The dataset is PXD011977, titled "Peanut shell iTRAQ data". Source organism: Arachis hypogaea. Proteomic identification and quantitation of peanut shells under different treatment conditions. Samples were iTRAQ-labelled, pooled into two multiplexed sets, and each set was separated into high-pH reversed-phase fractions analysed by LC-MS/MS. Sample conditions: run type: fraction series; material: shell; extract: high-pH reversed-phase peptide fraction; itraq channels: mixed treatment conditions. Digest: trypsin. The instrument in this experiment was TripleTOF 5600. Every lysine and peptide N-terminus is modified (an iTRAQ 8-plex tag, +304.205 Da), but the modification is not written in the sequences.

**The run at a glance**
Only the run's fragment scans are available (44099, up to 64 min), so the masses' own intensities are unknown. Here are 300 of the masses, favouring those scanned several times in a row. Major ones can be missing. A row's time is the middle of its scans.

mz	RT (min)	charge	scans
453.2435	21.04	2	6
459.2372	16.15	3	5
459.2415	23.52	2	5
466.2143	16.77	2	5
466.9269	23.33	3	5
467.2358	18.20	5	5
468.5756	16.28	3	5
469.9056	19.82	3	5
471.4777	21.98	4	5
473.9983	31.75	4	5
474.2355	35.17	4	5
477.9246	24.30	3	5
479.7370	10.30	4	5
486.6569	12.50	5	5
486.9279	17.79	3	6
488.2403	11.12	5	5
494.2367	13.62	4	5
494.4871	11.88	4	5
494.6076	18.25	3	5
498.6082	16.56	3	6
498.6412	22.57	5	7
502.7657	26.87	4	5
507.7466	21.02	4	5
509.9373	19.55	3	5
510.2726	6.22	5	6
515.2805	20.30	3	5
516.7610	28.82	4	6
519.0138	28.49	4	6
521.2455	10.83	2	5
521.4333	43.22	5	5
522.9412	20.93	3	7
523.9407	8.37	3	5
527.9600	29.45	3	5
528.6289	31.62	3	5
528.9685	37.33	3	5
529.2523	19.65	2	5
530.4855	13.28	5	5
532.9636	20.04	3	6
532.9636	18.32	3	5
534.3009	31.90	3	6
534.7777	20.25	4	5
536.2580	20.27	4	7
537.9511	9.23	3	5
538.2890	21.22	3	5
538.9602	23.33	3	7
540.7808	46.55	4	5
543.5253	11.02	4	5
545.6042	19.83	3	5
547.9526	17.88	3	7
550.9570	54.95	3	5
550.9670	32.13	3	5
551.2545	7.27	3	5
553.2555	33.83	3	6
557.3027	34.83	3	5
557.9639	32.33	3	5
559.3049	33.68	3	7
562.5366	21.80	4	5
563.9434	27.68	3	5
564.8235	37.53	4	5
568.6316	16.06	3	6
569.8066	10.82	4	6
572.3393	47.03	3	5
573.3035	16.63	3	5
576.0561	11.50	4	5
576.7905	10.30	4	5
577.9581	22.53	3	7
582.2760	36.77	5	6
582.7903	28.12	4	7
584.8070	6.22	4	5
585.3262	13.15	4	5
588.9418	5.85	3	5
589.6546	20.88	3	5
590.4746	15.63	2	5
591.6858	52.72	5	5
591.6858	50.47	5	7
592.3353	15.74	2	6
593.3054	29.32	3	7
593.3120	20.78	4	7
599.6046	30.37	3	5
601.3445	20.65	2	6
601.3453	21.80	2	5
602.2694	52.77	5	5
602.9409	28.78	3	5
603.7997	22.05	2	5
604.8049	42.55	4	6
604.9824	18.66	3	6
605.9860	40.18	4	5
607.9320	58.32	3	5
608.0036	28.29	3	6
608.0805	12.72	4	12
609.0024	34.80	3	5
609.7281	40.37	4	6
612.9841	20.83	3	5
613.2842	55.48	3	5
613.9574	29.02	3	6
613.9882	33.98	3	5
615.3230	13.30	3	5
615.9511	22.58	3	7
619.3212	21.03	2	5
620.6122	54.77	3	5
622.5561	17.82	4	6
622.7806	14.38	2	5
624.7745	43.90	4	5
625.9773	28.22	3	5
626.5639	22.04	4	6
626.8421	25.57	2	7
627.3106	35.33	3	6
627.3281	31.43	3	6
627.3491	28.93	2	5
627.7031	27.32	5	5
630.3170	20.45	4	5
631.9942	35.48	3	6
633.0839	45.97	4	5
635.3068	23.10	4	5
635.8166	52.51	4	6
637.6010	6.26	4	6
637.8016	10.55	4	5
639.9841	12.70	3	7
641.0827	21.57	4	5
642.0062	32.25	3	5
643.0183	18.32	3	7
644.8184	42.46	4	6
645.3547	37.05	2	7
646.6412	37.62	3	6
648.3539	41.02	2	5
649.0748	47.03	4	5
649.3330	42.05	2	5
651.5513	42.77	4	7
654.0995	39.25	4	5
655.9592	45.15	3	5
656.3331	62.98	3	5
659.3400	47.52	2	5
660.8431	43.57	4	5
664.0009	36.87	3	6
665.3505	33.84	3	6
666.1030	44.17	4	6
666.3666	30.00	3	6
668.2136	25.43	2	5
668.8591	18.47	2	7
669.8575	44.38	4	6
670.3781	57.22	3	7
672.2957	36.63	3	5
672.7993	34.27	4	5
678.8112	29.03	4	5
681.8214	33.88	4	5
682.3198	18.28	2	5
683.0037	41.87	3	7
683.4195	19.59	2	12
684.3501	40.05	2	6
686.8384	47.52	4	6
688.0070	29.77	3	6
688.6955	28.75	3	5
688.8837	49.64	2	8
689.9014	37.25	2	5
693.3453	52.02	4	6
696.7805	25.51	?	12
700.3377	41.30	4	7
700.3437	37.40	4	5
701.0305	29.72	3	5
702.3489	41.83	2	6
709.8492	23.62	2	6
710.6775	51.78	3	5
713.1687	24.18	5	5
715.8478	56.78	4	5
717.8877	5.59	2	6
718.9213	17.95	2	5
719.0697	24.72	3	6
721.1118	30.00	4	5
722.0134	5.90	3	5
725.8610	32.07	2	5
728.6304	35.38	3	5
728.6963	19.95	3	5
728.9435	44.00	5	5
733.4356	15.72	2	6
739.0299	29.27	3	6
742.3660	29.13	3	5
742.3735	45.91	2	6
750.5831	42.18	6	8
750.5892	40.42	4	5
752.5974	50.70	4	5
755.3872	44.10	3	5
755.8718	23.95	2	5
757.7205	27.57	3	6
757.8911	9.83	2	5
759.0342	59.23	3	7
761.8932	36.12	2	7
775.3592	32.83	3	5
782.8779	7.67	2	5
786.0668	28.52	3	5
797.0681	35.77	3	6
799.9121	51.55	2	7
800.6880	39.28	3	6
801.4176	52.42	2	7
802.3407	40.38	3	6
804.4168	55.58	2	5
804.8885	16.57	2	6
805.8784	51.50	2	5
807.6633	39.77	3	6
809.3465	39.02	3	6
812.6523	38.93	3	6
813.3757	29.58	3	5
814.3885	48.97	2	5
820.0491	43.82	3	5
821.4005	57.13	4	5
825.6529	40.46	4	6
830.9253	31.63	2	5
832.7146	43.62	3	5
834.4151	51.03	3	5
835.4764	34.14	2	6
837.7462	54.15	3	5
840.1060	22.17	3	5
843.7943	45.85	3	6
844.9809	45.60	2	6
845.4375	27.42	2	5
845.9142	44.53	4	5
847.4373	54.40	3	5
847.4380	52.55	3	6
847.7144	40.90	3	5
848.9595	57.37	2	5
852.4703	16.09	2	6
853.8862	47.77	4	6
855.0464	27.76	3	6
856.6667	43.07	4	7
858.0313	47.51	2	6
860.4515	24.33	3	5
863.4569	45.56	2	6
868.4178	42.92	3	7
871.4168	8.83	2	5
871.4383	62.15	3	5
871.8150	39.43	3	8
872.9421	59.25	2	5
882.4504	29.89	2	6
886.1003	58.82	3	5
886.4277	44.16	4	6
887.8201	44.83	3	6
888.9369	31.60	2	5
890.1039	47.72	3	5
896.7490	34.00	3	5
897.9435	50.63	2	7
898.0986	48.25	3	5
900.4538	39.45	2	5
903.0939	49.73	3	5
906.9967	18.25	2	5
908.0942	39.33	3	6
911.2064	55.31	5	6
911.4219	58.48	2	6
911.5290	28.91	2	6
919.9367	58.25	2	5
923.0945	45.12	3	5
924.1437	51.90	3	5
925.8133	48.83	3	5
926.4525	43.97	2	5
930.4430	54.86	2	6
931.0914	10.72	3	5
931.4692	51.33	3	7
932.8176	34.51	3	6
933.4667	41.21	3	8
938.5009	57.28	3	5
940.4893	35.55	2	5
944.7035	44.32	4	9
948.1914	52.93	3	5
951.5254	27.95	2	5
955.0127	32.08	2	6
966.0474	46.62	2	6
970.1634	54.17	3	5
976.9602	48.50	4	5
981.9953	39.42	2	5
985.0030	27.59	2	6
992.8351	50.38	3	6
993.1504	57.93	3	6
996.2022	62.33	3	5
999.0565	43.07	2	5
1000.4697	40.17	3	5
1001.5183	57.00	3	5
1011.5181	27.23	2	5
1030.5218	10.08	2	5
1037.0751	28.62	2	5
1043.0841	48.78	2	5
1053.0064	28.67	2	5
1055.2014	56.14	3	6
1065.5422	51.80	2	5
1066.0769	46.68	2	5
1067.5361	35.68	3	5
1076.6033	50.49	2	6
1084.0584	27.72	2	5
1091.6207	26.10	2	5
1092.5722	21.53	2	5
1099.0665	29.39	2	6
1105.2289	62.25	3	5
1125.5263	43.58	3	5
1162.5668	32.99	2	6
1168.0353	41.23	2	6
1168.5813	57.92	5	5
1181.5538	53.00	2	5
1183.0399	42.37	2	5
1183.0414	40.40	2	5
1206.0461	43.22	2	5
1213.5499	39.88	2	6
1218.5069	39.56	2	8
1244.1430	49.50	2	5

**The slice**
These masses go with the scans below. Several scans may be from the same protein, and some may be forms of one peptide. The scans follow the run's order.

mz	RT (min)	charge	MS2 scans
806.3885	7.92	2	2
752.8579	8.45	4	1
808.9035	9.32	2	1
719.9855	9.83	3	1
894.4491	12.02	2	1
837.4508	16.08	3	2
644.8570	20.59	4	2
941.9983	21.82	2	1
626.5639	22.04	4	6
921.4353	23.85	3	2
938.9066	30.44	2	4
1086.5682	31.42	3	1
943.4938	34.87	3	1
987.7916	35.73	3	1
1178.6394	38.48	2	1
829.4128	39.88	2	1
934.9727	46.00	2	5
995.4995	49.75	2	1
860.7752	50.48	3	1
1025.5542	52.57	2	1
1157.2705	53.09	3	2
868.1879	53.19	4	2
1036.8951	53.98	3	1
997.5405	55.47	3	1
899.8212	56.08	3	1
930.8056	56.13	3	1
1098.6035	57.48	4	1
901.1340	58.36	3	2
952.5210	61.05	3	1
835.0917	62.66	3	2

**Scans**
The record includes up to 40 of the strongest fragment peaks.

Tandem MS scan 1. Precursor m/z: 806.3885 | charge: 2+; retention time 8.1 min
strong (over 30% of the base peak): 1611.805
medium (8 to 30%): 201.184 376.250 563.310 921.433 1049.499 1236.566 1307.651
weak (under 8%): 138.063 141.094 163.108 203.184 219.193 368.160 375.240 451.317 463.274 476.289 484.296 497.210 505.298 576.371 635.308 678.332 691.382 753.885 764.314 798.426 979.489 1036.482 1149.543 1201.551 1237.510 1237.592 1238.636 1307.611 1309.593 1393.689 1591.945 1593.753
Call: ASIDQDDSTLSR
Probability correct: 0.99
Close rivals: none found
Labelled peaks: parent+ = 1611.81, b1+ = 376.25, y5+ = 563.31, y8+ = 921.43, b7+ = 1049.50, y11+ = 1236.57, b4+ = 691.38, y6+ = 678.33, y10+ = 1149.54, b2+ = 463.27, y3+ = 375.24, b9+ = 1237.59, y4+ = 476.29, b3+ = 576.37

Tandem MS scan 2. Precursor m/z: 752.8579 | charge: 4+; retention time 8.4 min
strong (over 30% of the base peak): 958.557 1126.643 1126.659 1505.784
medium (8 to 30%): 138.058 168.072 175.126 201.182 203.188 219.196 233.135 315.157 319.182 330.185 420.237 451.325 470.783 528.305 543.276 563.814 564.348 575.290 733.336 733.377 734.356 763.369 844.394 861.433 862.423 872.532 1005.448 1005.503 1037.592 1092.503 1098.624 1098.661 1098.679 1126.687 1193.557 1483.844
Call: RPLAESPAPPYSGSTTSGSGAGTANAGSR
Probability correct: 0.90
Close rivals: none found
Labelled peaks: b8+ = 1126.66, b6+ = 958.56, y6+ = 575.29, y14+ = 1193.56, y13+ = 1092.50, y10+ = 861.43, b7-H2O+ = 1037.59, b11+ = 1483.84, b6-H2O++ = 470.78, a8+ = 1098.66, b7++ = 528.31, y10-NH3+ = 844.39

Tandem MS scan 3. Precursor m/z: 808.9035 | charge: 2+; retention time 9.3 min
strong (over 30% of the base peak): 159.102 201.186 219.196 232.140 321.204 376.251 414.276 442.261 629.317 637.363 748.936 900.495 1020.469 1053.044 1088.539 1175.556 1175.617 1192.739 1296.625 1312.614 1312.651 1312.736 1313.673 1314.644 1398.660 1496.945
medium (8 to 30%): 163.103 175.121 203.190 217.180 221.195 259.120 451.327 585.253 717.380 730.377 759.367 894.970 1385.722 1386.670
Call: HSGMAVAGLAADGR
Probability correct: 0.90
Close rivals: none found
Labelled peaks: y2+ = 232.14, y12+ = 1088.54, a1+ = 414.28, y10+ = 900.50, b12+ = 1385.72, y1+ = 175.12, y8+ = 730.38

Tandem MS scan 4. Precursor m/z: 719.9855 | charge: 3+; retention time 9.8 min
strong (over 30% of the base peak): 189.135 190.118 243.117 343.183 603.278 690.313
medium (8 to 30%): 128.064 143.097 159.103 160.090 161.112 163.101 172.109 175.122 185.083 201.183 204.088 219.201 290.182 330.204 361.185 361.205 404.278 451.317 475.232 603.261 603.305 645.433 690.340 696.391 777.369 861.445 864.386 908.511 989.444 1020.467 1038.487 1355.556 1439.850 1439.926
Call: GADGDGSSSMEGLSGAANDR
Probability correct: 0.45
Close rivals: GADGDGSSSMEGISGAANDR, probability 0.45
The I/L forms fit the peaks equally well.
Labelled peaks (best match): y7+ = 690.31, y6+ = 603.28, b9-H2O+ = 1020.47, b12+ = 1355.56, y1+ = 175.12, b6+ = 777.37, y4+ = 475.23, y10+ = 989.44, b7+ = 864.39

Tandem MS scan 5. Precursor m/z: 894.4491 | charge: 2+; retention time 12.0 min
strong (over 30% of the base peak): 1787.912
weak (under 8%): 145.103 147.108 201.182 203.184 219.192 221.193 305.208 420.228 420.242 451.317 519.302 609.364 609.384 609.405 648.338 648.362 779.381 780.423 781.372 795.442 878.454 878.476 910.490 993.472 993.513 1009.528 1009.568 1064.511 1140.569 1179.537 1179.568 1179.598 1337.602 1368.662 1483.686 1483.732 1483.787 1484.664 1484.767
Call: DVEMVDADSAK
Probability correct: 0.99
Close rivals: none found
Labelled peaks: parent+ = 1787.91, b1+ = 420.24, y1+ = 451.32, b3+ = 648.36, y3+ = 609.38, b6+ = 993.47, b8+ = 1179.54, b2+ = 519.30, b4+ = 779.38, y5+ = 795.44, b5+ = 878.45, b7+ = 1064.51, y6+ = 910.49, y8+ = 1140.57, y10+ = 1368.66, whole tag = 305.21, b10+ = 1337.60, y7+ = 1009.53

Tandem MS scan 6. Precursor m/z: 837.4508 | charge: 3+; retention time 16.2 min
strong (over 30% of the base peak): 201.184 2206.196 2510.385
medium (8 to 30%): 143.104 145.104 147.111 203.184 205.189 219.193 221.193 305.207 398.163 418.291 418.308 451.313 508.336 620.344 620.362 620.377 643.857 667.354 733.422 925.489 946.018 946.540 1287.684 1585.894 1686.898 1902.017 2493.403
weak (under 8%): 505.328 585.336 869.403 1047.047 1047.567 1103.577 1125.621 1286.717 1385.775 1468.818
Call: ISDIRPGQDVTVTTNTGK
Probability correct: 0.99
Close rivals: none found
Labelled peaks: parent+ = 2510.39, y15++ = 946.02, b1+ = 418.29, b3+ = 620.36, b9++ = 643.86, y2+ = 508.34, b15+ = 1902.02, internal PGQD = 398.16, y1+ = 451.31, b12+ = 1585.89, y8+ = 1125.62, b2+ = 505.33, y17++ = 1047.05, b9+ = 1286.72, b10+ = 1385.78, b11-H2O+ = 1468.82

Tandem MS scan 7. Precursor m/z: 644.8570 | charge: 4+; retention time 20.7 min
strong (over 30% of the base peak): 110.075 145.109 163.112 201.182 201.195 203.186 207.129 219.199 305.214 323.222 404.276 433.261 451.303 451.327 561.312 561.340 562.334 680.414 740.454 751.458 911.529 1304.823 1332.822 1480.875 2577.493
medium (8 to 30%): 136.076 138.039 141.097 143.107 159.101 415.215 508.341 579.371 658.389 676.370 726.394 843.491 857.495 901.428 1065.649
Call: no peptide assigned

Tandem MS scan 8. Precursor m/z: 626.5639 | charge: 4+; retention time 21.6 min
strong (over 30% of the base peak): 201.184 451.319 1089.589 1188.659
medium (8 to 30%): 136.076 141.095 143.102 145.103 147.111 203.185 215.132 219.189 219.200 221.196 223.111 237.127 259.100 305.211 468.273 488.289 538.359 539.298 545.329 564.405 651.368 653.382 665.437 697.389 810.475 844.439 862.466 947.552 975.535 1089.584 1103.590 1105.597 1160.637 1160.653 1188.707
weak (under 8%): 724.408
Call: unassigned

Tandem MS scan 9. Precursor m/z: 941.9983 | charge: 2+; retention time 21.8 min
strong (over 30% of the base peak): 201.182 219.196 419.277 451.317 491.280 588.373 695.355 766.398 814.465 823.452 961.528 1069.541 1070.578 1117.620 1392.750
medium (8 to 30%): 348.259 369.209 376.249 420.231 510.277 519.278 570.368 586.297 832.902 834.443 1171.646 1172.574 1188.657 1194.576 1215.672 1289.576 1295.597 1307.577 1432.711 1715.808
Call: ADGFAGVFPEHK
Probability correct: 0.99
Close rivals: none found
Labelled peaks: y10+ = 1392.75, y1+ = 451.32, y4+ = 814.47, y2+ = 588.37, b2+ = 491.28, b5+ = 766.40, y7+ = 1117.62, y5+ = 961.53, b8+ = 1069.54, b4+ = 695.36, y8+ = 1188.66, y8-NH3+ = 1171.65, b1+ = 376.25, a1+ = 348.26, b11+ = 1432.71

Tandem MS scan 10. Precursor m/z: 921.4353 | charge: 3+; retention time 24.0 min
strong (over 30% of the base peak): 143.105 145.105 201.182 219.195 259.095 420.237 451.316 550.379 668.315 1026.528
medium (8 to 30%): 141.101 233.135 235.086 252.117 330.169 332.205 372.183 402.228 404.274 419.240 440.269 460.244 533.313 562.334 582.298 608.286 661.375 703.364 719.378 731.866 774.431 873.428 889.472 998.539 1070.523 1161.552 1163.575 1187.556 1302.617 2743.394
Call: DLQNNHHVAEIADYAVSEYNR
Probability correct: 0.90
Close rivals: none found
Labelled peaks: b1+ = 420.24, b6+ = 1026.53, y10+ = 1187.56, b10++ = 731.87, b3+ = 661.38, b5+ = 889.47, b7++ = 582.30, b7+ = 1163.58

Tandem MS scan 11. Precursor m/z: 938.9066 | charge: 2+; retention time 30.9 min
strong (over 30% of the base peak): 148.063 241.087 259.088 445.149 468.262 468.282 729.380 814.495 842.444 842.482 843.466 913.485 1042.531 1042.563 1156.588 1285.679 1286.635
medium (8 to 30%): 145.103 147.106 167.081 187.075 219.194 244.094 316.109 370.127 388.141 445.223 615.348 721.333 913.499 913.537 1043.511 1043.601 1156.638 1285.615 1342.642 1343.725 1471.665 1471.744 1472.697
Call: YFNIAENEGEEEE
Probability correct: 0.99
Close rivals: none found
Labelled peaks: b3+ = 729.38, y2-H2O+ = 259.09, b4+ = 842.48, b7+ = 1156.59, b6+ = 1042.56, y1+ = 148.06, b1+ = 468.28, b2+ = 615.35, y3-H2O+ = 388.14, b8+ = 1285.62, b5+ = 913.50, b9+ = 1342.64

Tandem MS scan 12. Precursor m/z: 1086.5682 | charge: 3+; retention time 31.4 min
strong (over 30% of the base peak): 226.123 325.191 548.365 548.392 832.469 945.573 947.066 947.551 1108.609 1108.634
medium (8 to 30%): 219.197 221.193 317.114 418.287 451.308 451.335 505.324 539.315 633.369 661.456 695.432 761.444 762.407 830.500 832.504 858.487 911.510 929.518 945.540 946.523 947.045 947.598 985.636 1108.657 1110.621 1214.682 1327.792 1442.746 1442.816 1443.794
Call: ISQQALYPDTTYGVDSGGDPQVIPK
Probability correct: 0.90
Close rivals: none found
Labelled peaks: y2+ = 548.37, b6+ = 945.57, b5+ = 832.47, b7+ = 1108.63, y3+ = 661.46, y6+ = 985.64, b4+ = 761.44, y9+ = 1214.68, b2+ = 505.32

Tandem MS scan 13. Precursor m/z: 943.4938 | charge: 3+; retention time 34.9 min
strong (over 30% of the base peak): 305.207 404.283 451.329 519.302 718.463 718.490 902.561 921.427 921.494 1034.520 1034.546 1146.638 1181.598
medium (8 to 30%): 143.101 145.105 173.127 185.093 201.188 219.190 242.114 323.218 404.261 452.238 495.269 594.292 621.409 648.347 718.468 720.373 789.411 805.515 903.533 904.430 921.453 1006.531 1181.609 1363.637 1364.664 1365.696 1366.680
Call: VDSNSNLFTTVTVDEPSPGLK
Probability correct: 0.99
Close rivals: none found
Labelled peaks: b7+ = 1034.55, y6+ = 902.56, y8+ = 1146.64, b2+ = 519.30, b1+ = 404.28, b6+ = 921.45, b10-H2O+ = 1365.70, y5+ = 805.52, y4+ = 718.47, b10-NH3+ = 1366.68, b8+ = 1181.61, b5-H2O+ = 789.41, internal SPG = 242.11, internal PS = 185.09, b4+ = 720.37, b6-NH3+ = 904.43

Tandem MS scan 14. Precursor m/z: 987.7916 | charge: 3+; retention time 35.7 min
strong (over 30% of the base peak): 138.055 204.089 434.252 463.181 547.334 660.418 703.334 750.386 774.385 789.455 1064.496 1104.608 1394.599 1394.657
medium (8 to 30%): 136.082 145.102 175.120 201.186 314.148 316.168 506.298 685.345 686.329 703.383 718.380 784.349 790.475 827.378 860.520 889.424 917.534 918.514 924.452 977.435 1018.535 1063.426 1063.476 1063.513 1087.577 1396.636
Call: none found

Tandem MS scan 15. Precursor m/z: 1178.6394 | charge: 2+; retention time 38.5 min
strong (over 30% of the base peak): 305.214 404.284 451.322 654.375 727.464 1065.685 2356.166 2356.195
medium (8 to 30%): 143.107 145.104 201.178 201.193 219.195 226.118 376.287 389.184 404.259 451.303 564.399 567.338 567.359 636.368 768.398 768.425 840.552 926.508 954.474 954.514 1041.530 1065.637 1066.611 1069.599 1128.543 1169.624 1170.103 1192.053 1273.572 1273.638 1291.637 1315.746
Call: VYSNWSSYPQLYIK
Probability correct: 0.99
Close rivals: none found
Labelled peaks: b1+ = 404.28, y1+ = 451.32, y3+ = 727.46, b3+ = 654.38, whole tag = 305.21, b8+ = 1291.64, b4+ = 768.43, y2+ = 564.40, y4+ = 840.55, b2+ = 567.34, b6+ = 1041.53, b8-H2O+ = 1273.64, a1+ = 376.29, parent-H2O++ = 1169.62, a5+ = 926.51, b7+ = 1128.54, internal PQ = 226.12, b5+ = 954.51, y8+ = 1315.75, internal YPQ = 389.18, b3-H2O+ = 636.37

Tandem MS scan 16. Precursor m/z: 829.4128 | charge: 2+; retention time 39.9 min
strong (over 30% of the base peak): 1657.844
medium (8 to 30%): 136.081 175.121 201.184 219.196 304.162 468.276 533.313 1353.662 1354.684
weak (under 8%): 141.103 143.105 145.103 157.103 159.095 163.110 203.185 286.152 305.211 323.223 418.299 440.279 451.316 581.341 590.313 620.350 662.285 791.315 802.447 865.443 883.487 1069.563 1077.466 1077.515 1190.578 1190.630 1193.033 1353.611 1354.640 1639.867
Call: YISNTWLWDR
Probability correct: 0.99
Close rivals: none found
Labelled peaks: y1+ = 175.12, b1+ = 468.28, a1+ = 440.28, y8+ = 1077.52, whole tag = 305.21, b5+ = 883.49, b6+ = 1069.56

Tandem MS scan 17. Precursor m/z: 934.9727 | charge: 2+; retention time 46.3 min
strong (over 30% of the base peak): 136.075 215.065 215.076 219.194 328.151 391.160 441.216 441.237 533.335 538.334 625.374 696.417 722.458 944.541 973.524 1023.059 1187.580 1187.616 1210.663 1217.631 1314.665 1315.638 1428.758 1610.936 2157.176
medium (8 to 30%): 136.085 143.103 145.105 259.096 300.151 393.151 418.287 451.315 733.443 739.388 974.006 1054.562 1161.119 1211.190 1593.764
Call: none found

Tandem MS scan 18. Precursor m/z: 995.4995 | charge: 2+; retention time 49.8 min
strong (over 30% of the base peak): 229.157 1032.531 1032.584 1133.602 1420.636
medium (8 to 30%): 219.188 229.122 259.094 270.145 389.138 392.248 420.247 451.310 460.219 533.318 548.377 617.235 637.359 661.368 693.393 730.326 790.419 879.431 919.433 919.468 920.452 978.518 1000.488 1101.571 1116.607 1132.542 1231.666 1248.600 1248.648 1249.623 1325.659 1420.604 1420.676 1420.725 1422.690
Call: DLQEEITDGDVEIPL
Probability correct: 0.99
Close rivals: none found
Labelled peaks: y2+ = 229.16, b7+ = 1133.60, b5+ = 919.47, b2+ = 533.32, b10+ = 1420.68, b4+ = 790.42, b8+ = 1248.65, b1+ = 420.25, a1+ = 392.25

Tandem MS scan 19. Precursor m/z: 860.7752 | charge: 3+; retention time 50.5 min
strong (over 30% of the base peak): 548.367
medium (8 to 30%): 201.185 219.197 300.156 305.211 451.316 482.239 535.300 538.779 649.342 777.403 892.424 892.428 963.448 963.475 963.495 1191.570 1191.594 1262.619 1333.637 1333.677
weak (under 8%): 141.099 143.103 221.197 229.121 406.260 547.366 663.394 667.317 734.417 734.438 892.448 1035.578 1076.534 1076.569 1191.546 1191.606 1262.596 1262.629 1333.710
Call: TENQDAIDAAIVGMLADPK
Probability correct: 0.99
Close rivals: none found
Labelled peaks: y2+ = 548.37, b9+ = 1262.62, b8+ = 1191.57, b6+ = 963.48, b10+ = 1333.64, y1+ = 451.32, b2+ = 535.30, whole tag = 305.21, b5+ = 892.43, internal DAI = 300.16, b4+ = 777.40, b3+ = 649.34, y4+ = 734.44, y7+ = 1035.58, b1+ = 406.26, y3+ = 663.39

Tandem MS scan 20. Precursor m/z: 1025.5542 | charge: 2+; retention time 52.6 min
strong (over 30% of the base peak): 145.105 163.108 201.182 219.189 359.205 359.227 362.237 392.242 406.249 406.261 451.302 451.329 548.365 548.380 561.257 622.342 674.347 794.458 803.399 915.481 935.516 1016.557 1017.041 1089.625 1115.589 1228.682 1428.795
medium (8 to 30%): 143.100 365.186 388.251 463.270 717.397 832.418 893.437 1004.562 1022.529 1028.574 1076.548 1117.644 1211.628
Call: TSESLLSLLQLSDSPR
Probability correct: 0.99
Close rivals: none found
Labelled peaks: y3+ = 359.21, b3+ = 622.34, parent-H2O++ = 1016.56, y10+ = 1115.59, y11+ = 1228.68, y6+ = 674.35, y13+ = 1428.80, parent-NH3++ = 1017.04, y8+ = 915.48, b1+ = 406.26, y5+ = 561.26, b7-H2O+ = 1004.56, b8-H2O+ = 1117.64, y9+ = 1028.57

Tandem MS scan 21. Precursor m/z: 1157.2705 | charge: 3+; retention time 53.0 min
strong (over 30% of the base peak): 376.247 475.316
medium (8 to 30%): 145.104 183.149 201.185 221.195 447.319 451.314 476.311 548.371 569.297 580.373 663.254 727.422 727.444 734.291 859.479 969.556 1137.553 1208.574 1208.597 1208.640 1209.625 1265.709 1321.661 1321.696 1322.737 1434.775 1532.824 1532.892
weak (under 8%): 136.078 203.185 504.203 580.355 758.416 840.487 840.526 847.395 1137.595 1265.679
Call: AVPEGTYDAIIVDSSDPIGPAQELFEK
Probability correct: 0.99
Close rivals: none found
Labelled peaks: b2+ = 475.32, b1+ = 376.25, y1+ = 451.31, b10+ = 1321.70, b9+ = 1208.60, internal PEGTYD = 663.25, y3+ = 727.42, b8+ = 1137.55, a2+ = 447.32, y9+ = 1322.74, b6+ = 859.48, y8+ = 1265.71, y11+ = 1532.89, y5+ = 969.56, b11+ = 1434.78, y2+ = 580.36, imm(Y) = 136.08, y4+ = 840.53, y11-NH3++ = 758.42

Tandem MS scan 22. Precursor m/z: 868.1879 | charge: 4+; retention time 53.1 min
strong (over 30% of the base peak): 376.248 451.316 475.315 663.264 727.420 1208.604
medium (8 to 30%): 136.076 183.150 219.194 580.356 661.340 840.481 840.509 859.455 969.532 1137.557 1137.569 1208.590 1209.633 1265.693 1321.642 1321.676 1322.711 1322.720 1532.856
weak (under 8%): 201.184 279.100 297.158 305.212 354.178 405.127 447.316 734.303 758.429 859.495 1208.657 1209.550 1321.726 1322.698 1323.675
Same neutral mass as scan 21, at another charge and at about the same time. The peaks in common include scan 21's b9+, b10+, y1+, y2+, y3+, y4+, y8+ and y9+.
Call: AVPEGTYDAIIVDSSDPIGPAQELFEK
Probability correct: 0.99
Close rivals: none found
Labelled peaks: b2+ = 475.32, b9+ = 1208.60, y3+ = 727.42, b1+ = 376.25, y1+ = 451.32, y2+ = 580.36, y9+ = 1322.72, y11+ = 1532.86, b10+ = 1321.68, b8+ = 1137.57, y13-NH3++ = 859.46, imm(Y) = 136.08, y8+ = 1265.69, y4+ = 840.51, b5+ = 758.43, internal GPAQ = 354.18, whole tag = 305.21, a2+ = 447.32

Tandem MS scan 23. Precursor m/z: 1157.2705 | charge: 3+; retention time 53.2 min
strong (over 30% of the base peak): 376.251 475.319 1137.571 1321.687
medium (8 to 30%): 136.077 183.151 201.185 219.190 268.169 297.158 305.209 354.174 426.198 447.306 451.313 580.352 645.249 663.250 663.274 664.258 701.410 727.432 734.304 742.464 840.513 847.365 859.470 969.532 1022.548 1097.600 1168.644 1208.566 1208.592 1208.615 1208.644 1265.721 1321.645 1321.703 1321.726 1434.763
Same precursor as scan 21 and at about the same time. Recurring here: scan 21's b9+, b10+, b11+, y1+, y2+, y3+, y4+ and y8+.
Call: AVPEGTYDAIIVDSSDPIGPAQELFEK
Probability correct: 0.99
Close rivals: none found
Labelled peaks: b2+ = 475.32, b1+ = 376.25, b10+ = 1321.69, b8+ = 1137.57, y1+ = 451.31, b9+ = 1208.62, y3+ = 727.43, b11+ = 1434.76, y2+ = 580.35, y4+ = 840.51, b4+ = 701.41, b6+ = 859.47, y8+ = 1265.72, imm(Y) = 136.08, internal GPAQ = 354.17, y7+ = 1168.64, internal PAQE = 426.20, b7+ = 1022.55, whole tag = 305.21, y6+ = 1097.60

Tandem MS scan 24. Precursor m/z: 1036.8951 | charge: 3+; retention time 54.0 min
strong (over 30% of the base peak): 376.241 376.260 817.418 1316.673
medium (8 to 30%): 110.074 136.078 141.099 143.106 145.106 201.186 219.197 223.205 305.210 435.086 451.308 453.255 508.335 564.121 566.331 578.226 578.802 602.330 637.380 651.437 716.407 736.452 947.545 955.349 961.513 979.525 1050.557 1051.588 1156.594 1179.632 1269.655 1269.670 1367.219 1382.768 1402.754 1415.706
Call: APENTPAGGGLLVVIVHEAQDVEGK
Probability correct: 0.90
Close rivals: none found
Labelled peaks: y9+ = 1316.67, b12+ = 1382.77, y7+ = 1050.56, imm(H) = 110.07, whole tag = 305.21, y4+ = 736.45, y24++ = 1367.22, y2+ = 508.34, y3+ = 637.38, b11+ = 1269.67, b10+ = 1156.59, y6-H2O+ = 961.51, y6+ = 979.53, y8+ = 1179.63

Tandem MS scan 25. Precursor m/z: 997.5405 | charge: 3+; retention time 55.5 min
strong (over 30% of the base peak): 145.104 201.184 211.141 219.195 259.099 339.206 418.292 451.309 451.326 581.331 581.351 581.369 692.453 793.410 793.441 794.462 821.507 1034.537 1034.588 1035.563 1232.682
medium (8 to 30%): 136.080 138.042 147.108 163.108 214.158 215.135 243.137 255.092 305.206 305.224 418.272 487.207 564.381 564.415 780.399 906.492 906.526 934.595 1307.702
Call: IYPDLQPTPLQLEEDLEQLK
Probability correct: 0.99
Close rivals: none found
Labelled peaks: b6+ = 1034.59, b2+ = 581.35, b1+ = 418.29, internal LQP = 339.21, y1+ = 451.33, b4+ = 793.44, b8+ = 1232.68, y4+ = 821.51, internal PLQLE = 581.33, y3+ = 692.45, b5+ = 906.53, y8+ = 1307.70, y5+ = 934.60, internal LEED = 487.21

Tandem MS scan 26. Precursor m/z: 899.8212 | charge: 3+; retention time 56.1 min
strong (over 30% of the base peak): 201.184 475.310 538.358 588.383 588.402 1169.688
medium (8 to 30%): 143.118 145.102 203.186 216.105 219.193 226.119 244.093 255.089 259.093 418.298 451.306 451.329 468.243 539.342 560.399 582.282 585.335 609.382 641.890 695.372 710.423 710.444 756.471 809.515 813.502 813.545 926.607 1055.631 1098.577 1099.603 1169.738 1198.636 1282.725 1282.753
Call: LGIPAGIENLFAVSDSVTASK
Probability correct: 0.99
Close rivals: none found
Labelled peaks: b3+ = 588.40, b2+ = 475.31, b9+ = 1169.69, y2+ = 538.36, b1+ = 418.30, b6+ = 813.50, y3+ = 609.38, internal EN = 244.09, internal PAGIE = 468.24, b7+ = 926.61, a3+ = 560.40, y4+ = 710.44, y5+ = 809.52, internal PAG = 226.12, b8+ = 1055.63, b10+ = 1282.75, y8+ = 1098.58

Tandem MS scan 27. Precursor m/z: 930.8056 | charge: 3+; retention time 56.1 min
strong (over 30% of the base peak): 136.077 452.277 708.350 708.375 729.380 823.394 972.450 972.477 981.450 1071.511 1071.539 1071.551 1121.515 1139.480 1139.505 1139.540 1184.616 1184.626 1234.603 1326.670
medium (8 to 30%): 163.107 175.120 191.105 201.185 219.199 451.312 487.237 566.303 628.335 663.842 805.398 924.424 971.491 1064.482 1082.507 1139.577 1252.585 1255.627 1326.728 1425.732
Call: none found

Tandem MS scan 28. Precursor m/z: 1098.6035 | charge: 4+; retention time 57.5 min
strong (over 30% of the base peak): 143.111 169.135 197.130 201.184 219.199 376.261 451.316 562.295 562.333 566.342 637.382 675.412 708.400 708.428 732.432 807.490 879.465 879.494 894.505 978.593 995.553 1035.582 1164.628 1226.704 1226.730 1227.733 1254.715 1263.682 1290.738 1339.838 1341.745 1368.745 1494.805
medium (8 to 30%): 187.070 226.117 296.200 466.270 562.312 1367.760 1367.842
Call: AADLGFVGEVEQVDPSVLRPLIASGYIPVVTSVAADK
Probability correct: 0.90
Close rivals: none found
Labelled peaks: y4+ = 708.43, b6+ = 879.49, b5+ = 732.43, y7+ = 995.55, b9+ = 1164.63, y1+ = 451.32, internal PV = 197.13, y10+ = 1290.74, y3+ = 637.38, y6+ = 894.51, b10+ = 1263.68, y2+ = 566.34, b8+ = 1035.58, internal PV-CO = 169.14, b26++ = 1494.81, y5+ = 807.49, internal AD = 187.07, b3+ = 562.31

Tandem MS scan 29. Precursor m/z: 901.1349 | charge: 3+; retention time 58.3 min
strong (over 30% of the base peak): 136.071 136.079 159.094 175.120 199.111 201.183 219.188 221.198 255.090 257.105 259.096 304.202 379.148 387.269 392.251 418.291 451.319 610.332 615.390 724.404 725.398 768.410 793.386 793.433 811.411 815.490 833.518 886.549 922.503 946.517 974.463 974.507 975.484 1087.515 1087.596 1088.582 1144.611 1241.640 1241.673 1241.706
Call: SFANSYLLLM[Oxidation]PEEASLLDLVR
Probability correct: 0.99
Close rivals: none found
Labelled peaks: y7+ = 815.49, y11+ = 1241.67, y3+ = 387.27, imm(Y) = 136.08, y1+ = 175.12, b5+ = 811.41, b6+ = 974.51, b1+ = 392.25, b7+ = 1087.60, y10+ = 1144.61, y5+ = 615.39, y8+ = 886.55, b4+ = 724.40, b5-H2O+ = 793.43

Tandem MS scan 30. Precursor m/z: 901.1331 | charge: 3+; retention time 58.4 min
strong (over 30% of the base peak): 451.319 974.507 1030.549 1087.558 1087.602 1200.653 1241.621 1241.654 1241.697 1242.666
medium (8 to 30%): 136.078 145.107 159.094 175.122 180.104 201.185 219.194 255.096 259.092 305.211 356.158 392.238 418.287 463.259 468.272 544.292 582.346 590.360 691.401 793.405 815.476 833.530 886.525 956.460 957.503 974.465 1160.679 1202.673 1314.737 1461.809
Same precursor as scan 29 and at about the same time. The peaks in common include that scan's b6+, y1+, y7+ and y11+.
Call: SFANSYLLLM[Oxidation]PEEASLLDLVR
Probability correct: 0.90
Close rivals: none found
Labelled peaks: y11+ 13C = 1242.67, b7+ = 1087.56, y11+ = 1241.65, b8+ = 1200.65, b6+ = 974.51, b5-H2O+ = 793.41, imm(Y) = 136.08, y8+ = 886.53, a3+ = 582.35, whole tag = 305.21, b1+ = 392.24, y7+ = 815.48, b6-H2O+ = 956.46, y1+ = 175.12

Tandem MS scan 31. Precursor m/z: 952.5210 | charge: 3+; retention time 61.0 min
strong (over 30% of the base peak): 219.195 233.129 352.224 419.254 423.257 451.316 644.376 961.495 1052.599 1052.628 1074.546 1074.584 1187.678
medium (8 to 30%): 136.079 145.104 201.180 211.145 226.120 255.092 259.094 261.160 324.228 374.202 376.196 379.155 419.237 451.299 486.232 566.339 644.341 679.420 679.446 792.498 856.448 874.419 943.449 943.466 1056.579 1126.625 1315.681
Call: NPQTESLLQFLDLPYLLDK
Probability correct: 0.99
Close rivals: none found
Labelled peaks: b1+ = 419.25, y6+ = 1052.63, b7+ = 1074.58, y1+ = 451.32, b6+ = 961.50, b8+ = 1187.68, b3+ = 644.38, y2+ = 566.34, y3+ = 679.42, y4+ = 792.50, b6-H2O+ = 943.47, b5-H2O+ = 856.45, internal PQ = 226.12, imm(Y) = 136.08, internal LP = 211.15, internal FL = 261.16, b7-H2O+ = 1056.58

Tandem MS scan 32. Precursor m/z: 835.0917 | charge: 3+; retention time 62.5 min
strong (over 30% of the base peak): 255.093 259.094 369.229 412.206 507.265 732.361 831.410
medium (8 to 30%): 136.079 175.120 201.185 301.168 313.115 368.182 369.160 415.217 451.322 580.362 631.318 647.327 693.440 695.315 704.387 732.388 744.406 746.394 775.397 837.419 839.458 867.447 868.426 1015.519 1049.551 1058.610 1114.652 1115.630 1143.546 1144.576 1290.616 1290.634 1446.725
Call: DSPGAPWQFVGLLSLFDPPR
Probability correct: 0.90
Close rivals: none found
Labelled peaks: y3+ = 369.23, b2+ = 507.27, y1+ = 175.12, b5+ = 732.39, b9+ = 1290.63, y5+ = 631.32, b7+ = 1015.52, a5+ = 704.39, b11+ = 1446.73, y6+ = 744.41

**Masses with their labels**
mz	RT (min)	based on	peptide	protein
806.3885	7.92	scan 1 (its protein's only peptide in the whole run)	ASIDQDDSTLSR	ER membrane protein complex subunit 4 (A0A445CWT9) (rests on one peptide)
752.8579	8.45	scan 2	RPLAESPAPPYSGSTTSGSGAGTANAGSR	RNA helicase (A0A444ZBY6)
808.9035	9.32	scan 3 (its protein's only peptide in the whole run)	HSGMAVAGLAADGR	Proteasome subunit alpha type (A0A445B1X8) (rests on one peptide)
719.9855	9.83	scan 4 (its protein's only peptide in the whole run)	GADGDGSSSMEGLSGAANDR (I or L uncertain)	Histone-lysine N-methyltransferase (A0A445BZS5) (rests on one peptide)
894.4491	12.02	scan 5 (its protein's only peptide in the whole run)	DVEMVDADSAK	RRM domain-containing protein (A0A445E3H0) (rests on one peptide)
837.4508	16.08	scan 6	ISDIRPGQDVTVTTNTGK	aconitate hydratase (A0A445BWT0)
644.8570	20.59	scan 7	not assigned	-
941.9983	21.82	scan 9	ADGFAGVFPEHK	Plasma membrane ATPase (A0A445DHT1)
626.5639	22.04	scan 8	not assigned	-
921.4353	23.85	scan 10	DLQNNHHVAEIADYAVSEYNR	Cystatin domain-containing protein (A0A444ZCY5)
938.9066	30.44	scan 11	YFNIAENEGEEEE	Large ribosomal subunit protein eL22 (A0A445E5G6)
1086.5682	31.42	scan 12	ISQQALYPDTTYGVDSGGDPQVIPK	Peptidase M16C associated domain-containing protein (A0A445BKQ6)
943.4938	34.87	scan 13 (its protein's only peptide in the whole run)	VDSNSNLFTTVTVDEPSPGLK	Mitochondrial outer membrane protein porin (A0A445D9G4) (rests on one peptide)
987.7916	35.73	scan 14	not assigned	-
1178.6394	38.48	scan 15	VYSNWSSYPQLYIK	Thioredoxin domain-containing protein (A0A444ZWJ4)
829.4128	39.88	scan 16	YISNTWLWDR	Peptidase M16C associated domain-containing protein (A0A445BKQ6)
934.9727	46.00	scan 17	not assigned	-
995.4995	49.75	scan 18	DLQEEITDGDVEIPL	60S ribosomal protein L12 (A0A445BVX4)
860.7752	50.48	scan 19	TENQDAIDAAIVGMLADPK	Plasma membrane ATPase (A0A445DHT1)
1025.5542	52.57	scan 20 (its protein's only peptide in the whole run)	TSESLLSLLQLSDSPR	(+)-neomenthol dehydrogenase (A0A445EH43) (rests on one peptide)
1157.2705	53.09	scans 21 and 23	AVPEGTYDAIIVDSSDPIGPAQELFEK	spermidine synthase (A0A444Z6Q9)
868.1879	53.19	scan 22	AVPEGTYDAIIVDSSDPIGPAQELFEK	spermidine synthase (A0A444Z6Q9)
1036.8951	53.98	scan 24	APENTPAGGGLLVVIVHEAQDVEGK	Synaptotagmin (A0A445E374)
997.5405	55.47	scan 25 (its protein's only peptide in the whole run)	IYPDLQPTPLQLEEDLEQLK	3-deoxy-manno-octulosonate cytidylyltransferase (A0A444Y4J8) (rests on one peptide)
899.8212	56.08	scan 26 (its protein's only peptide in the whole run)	LGIPAGIENLFAVSDSVTASK	Glycosyltransferase (A0A445DQH5) (rests on one peptide)
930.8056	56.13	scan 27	not assigned	-
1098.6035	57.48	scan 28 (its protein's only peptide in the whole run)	AADLGFVGEVEQVDPSVLRPLIASGYIPVVTSVAADK	acetylglutamate kinase (A0A444XYC4) (rests on one peptide)
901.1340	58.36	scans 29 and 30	SFANSYLLLM[Oxidation]PEEASLLDLVR	RRM domain-containing protein (A0A444ZAA2)
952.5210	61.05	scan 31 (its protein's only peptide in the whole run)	NPQTESLLQFLDLPYLLDK	Lariat debranching enzyme C-terminal domain-containing protein (A0A444X624) (rests on one peptide)
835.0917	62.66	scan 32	DSPGAPWQFVGLLSLFDPPR	Plasma membrane ATPase (A0A445DHT1)

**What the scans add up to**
- Scans 9, 19 and 32: 3 peptides of Plasma membrane ATPase (Ahy_A04g020463, A0A445DHT1). These scans cover residues 374-392, 477-496 and 564-575 of its 955 residues.
- Scans 12 and 16: 2 peptides of Peptidase M16C associated domain-containing protein (Ahy_A09g044769, A0A445BKQ6). These scans cover residues 283-307 and 928-937 of its 1086 residues.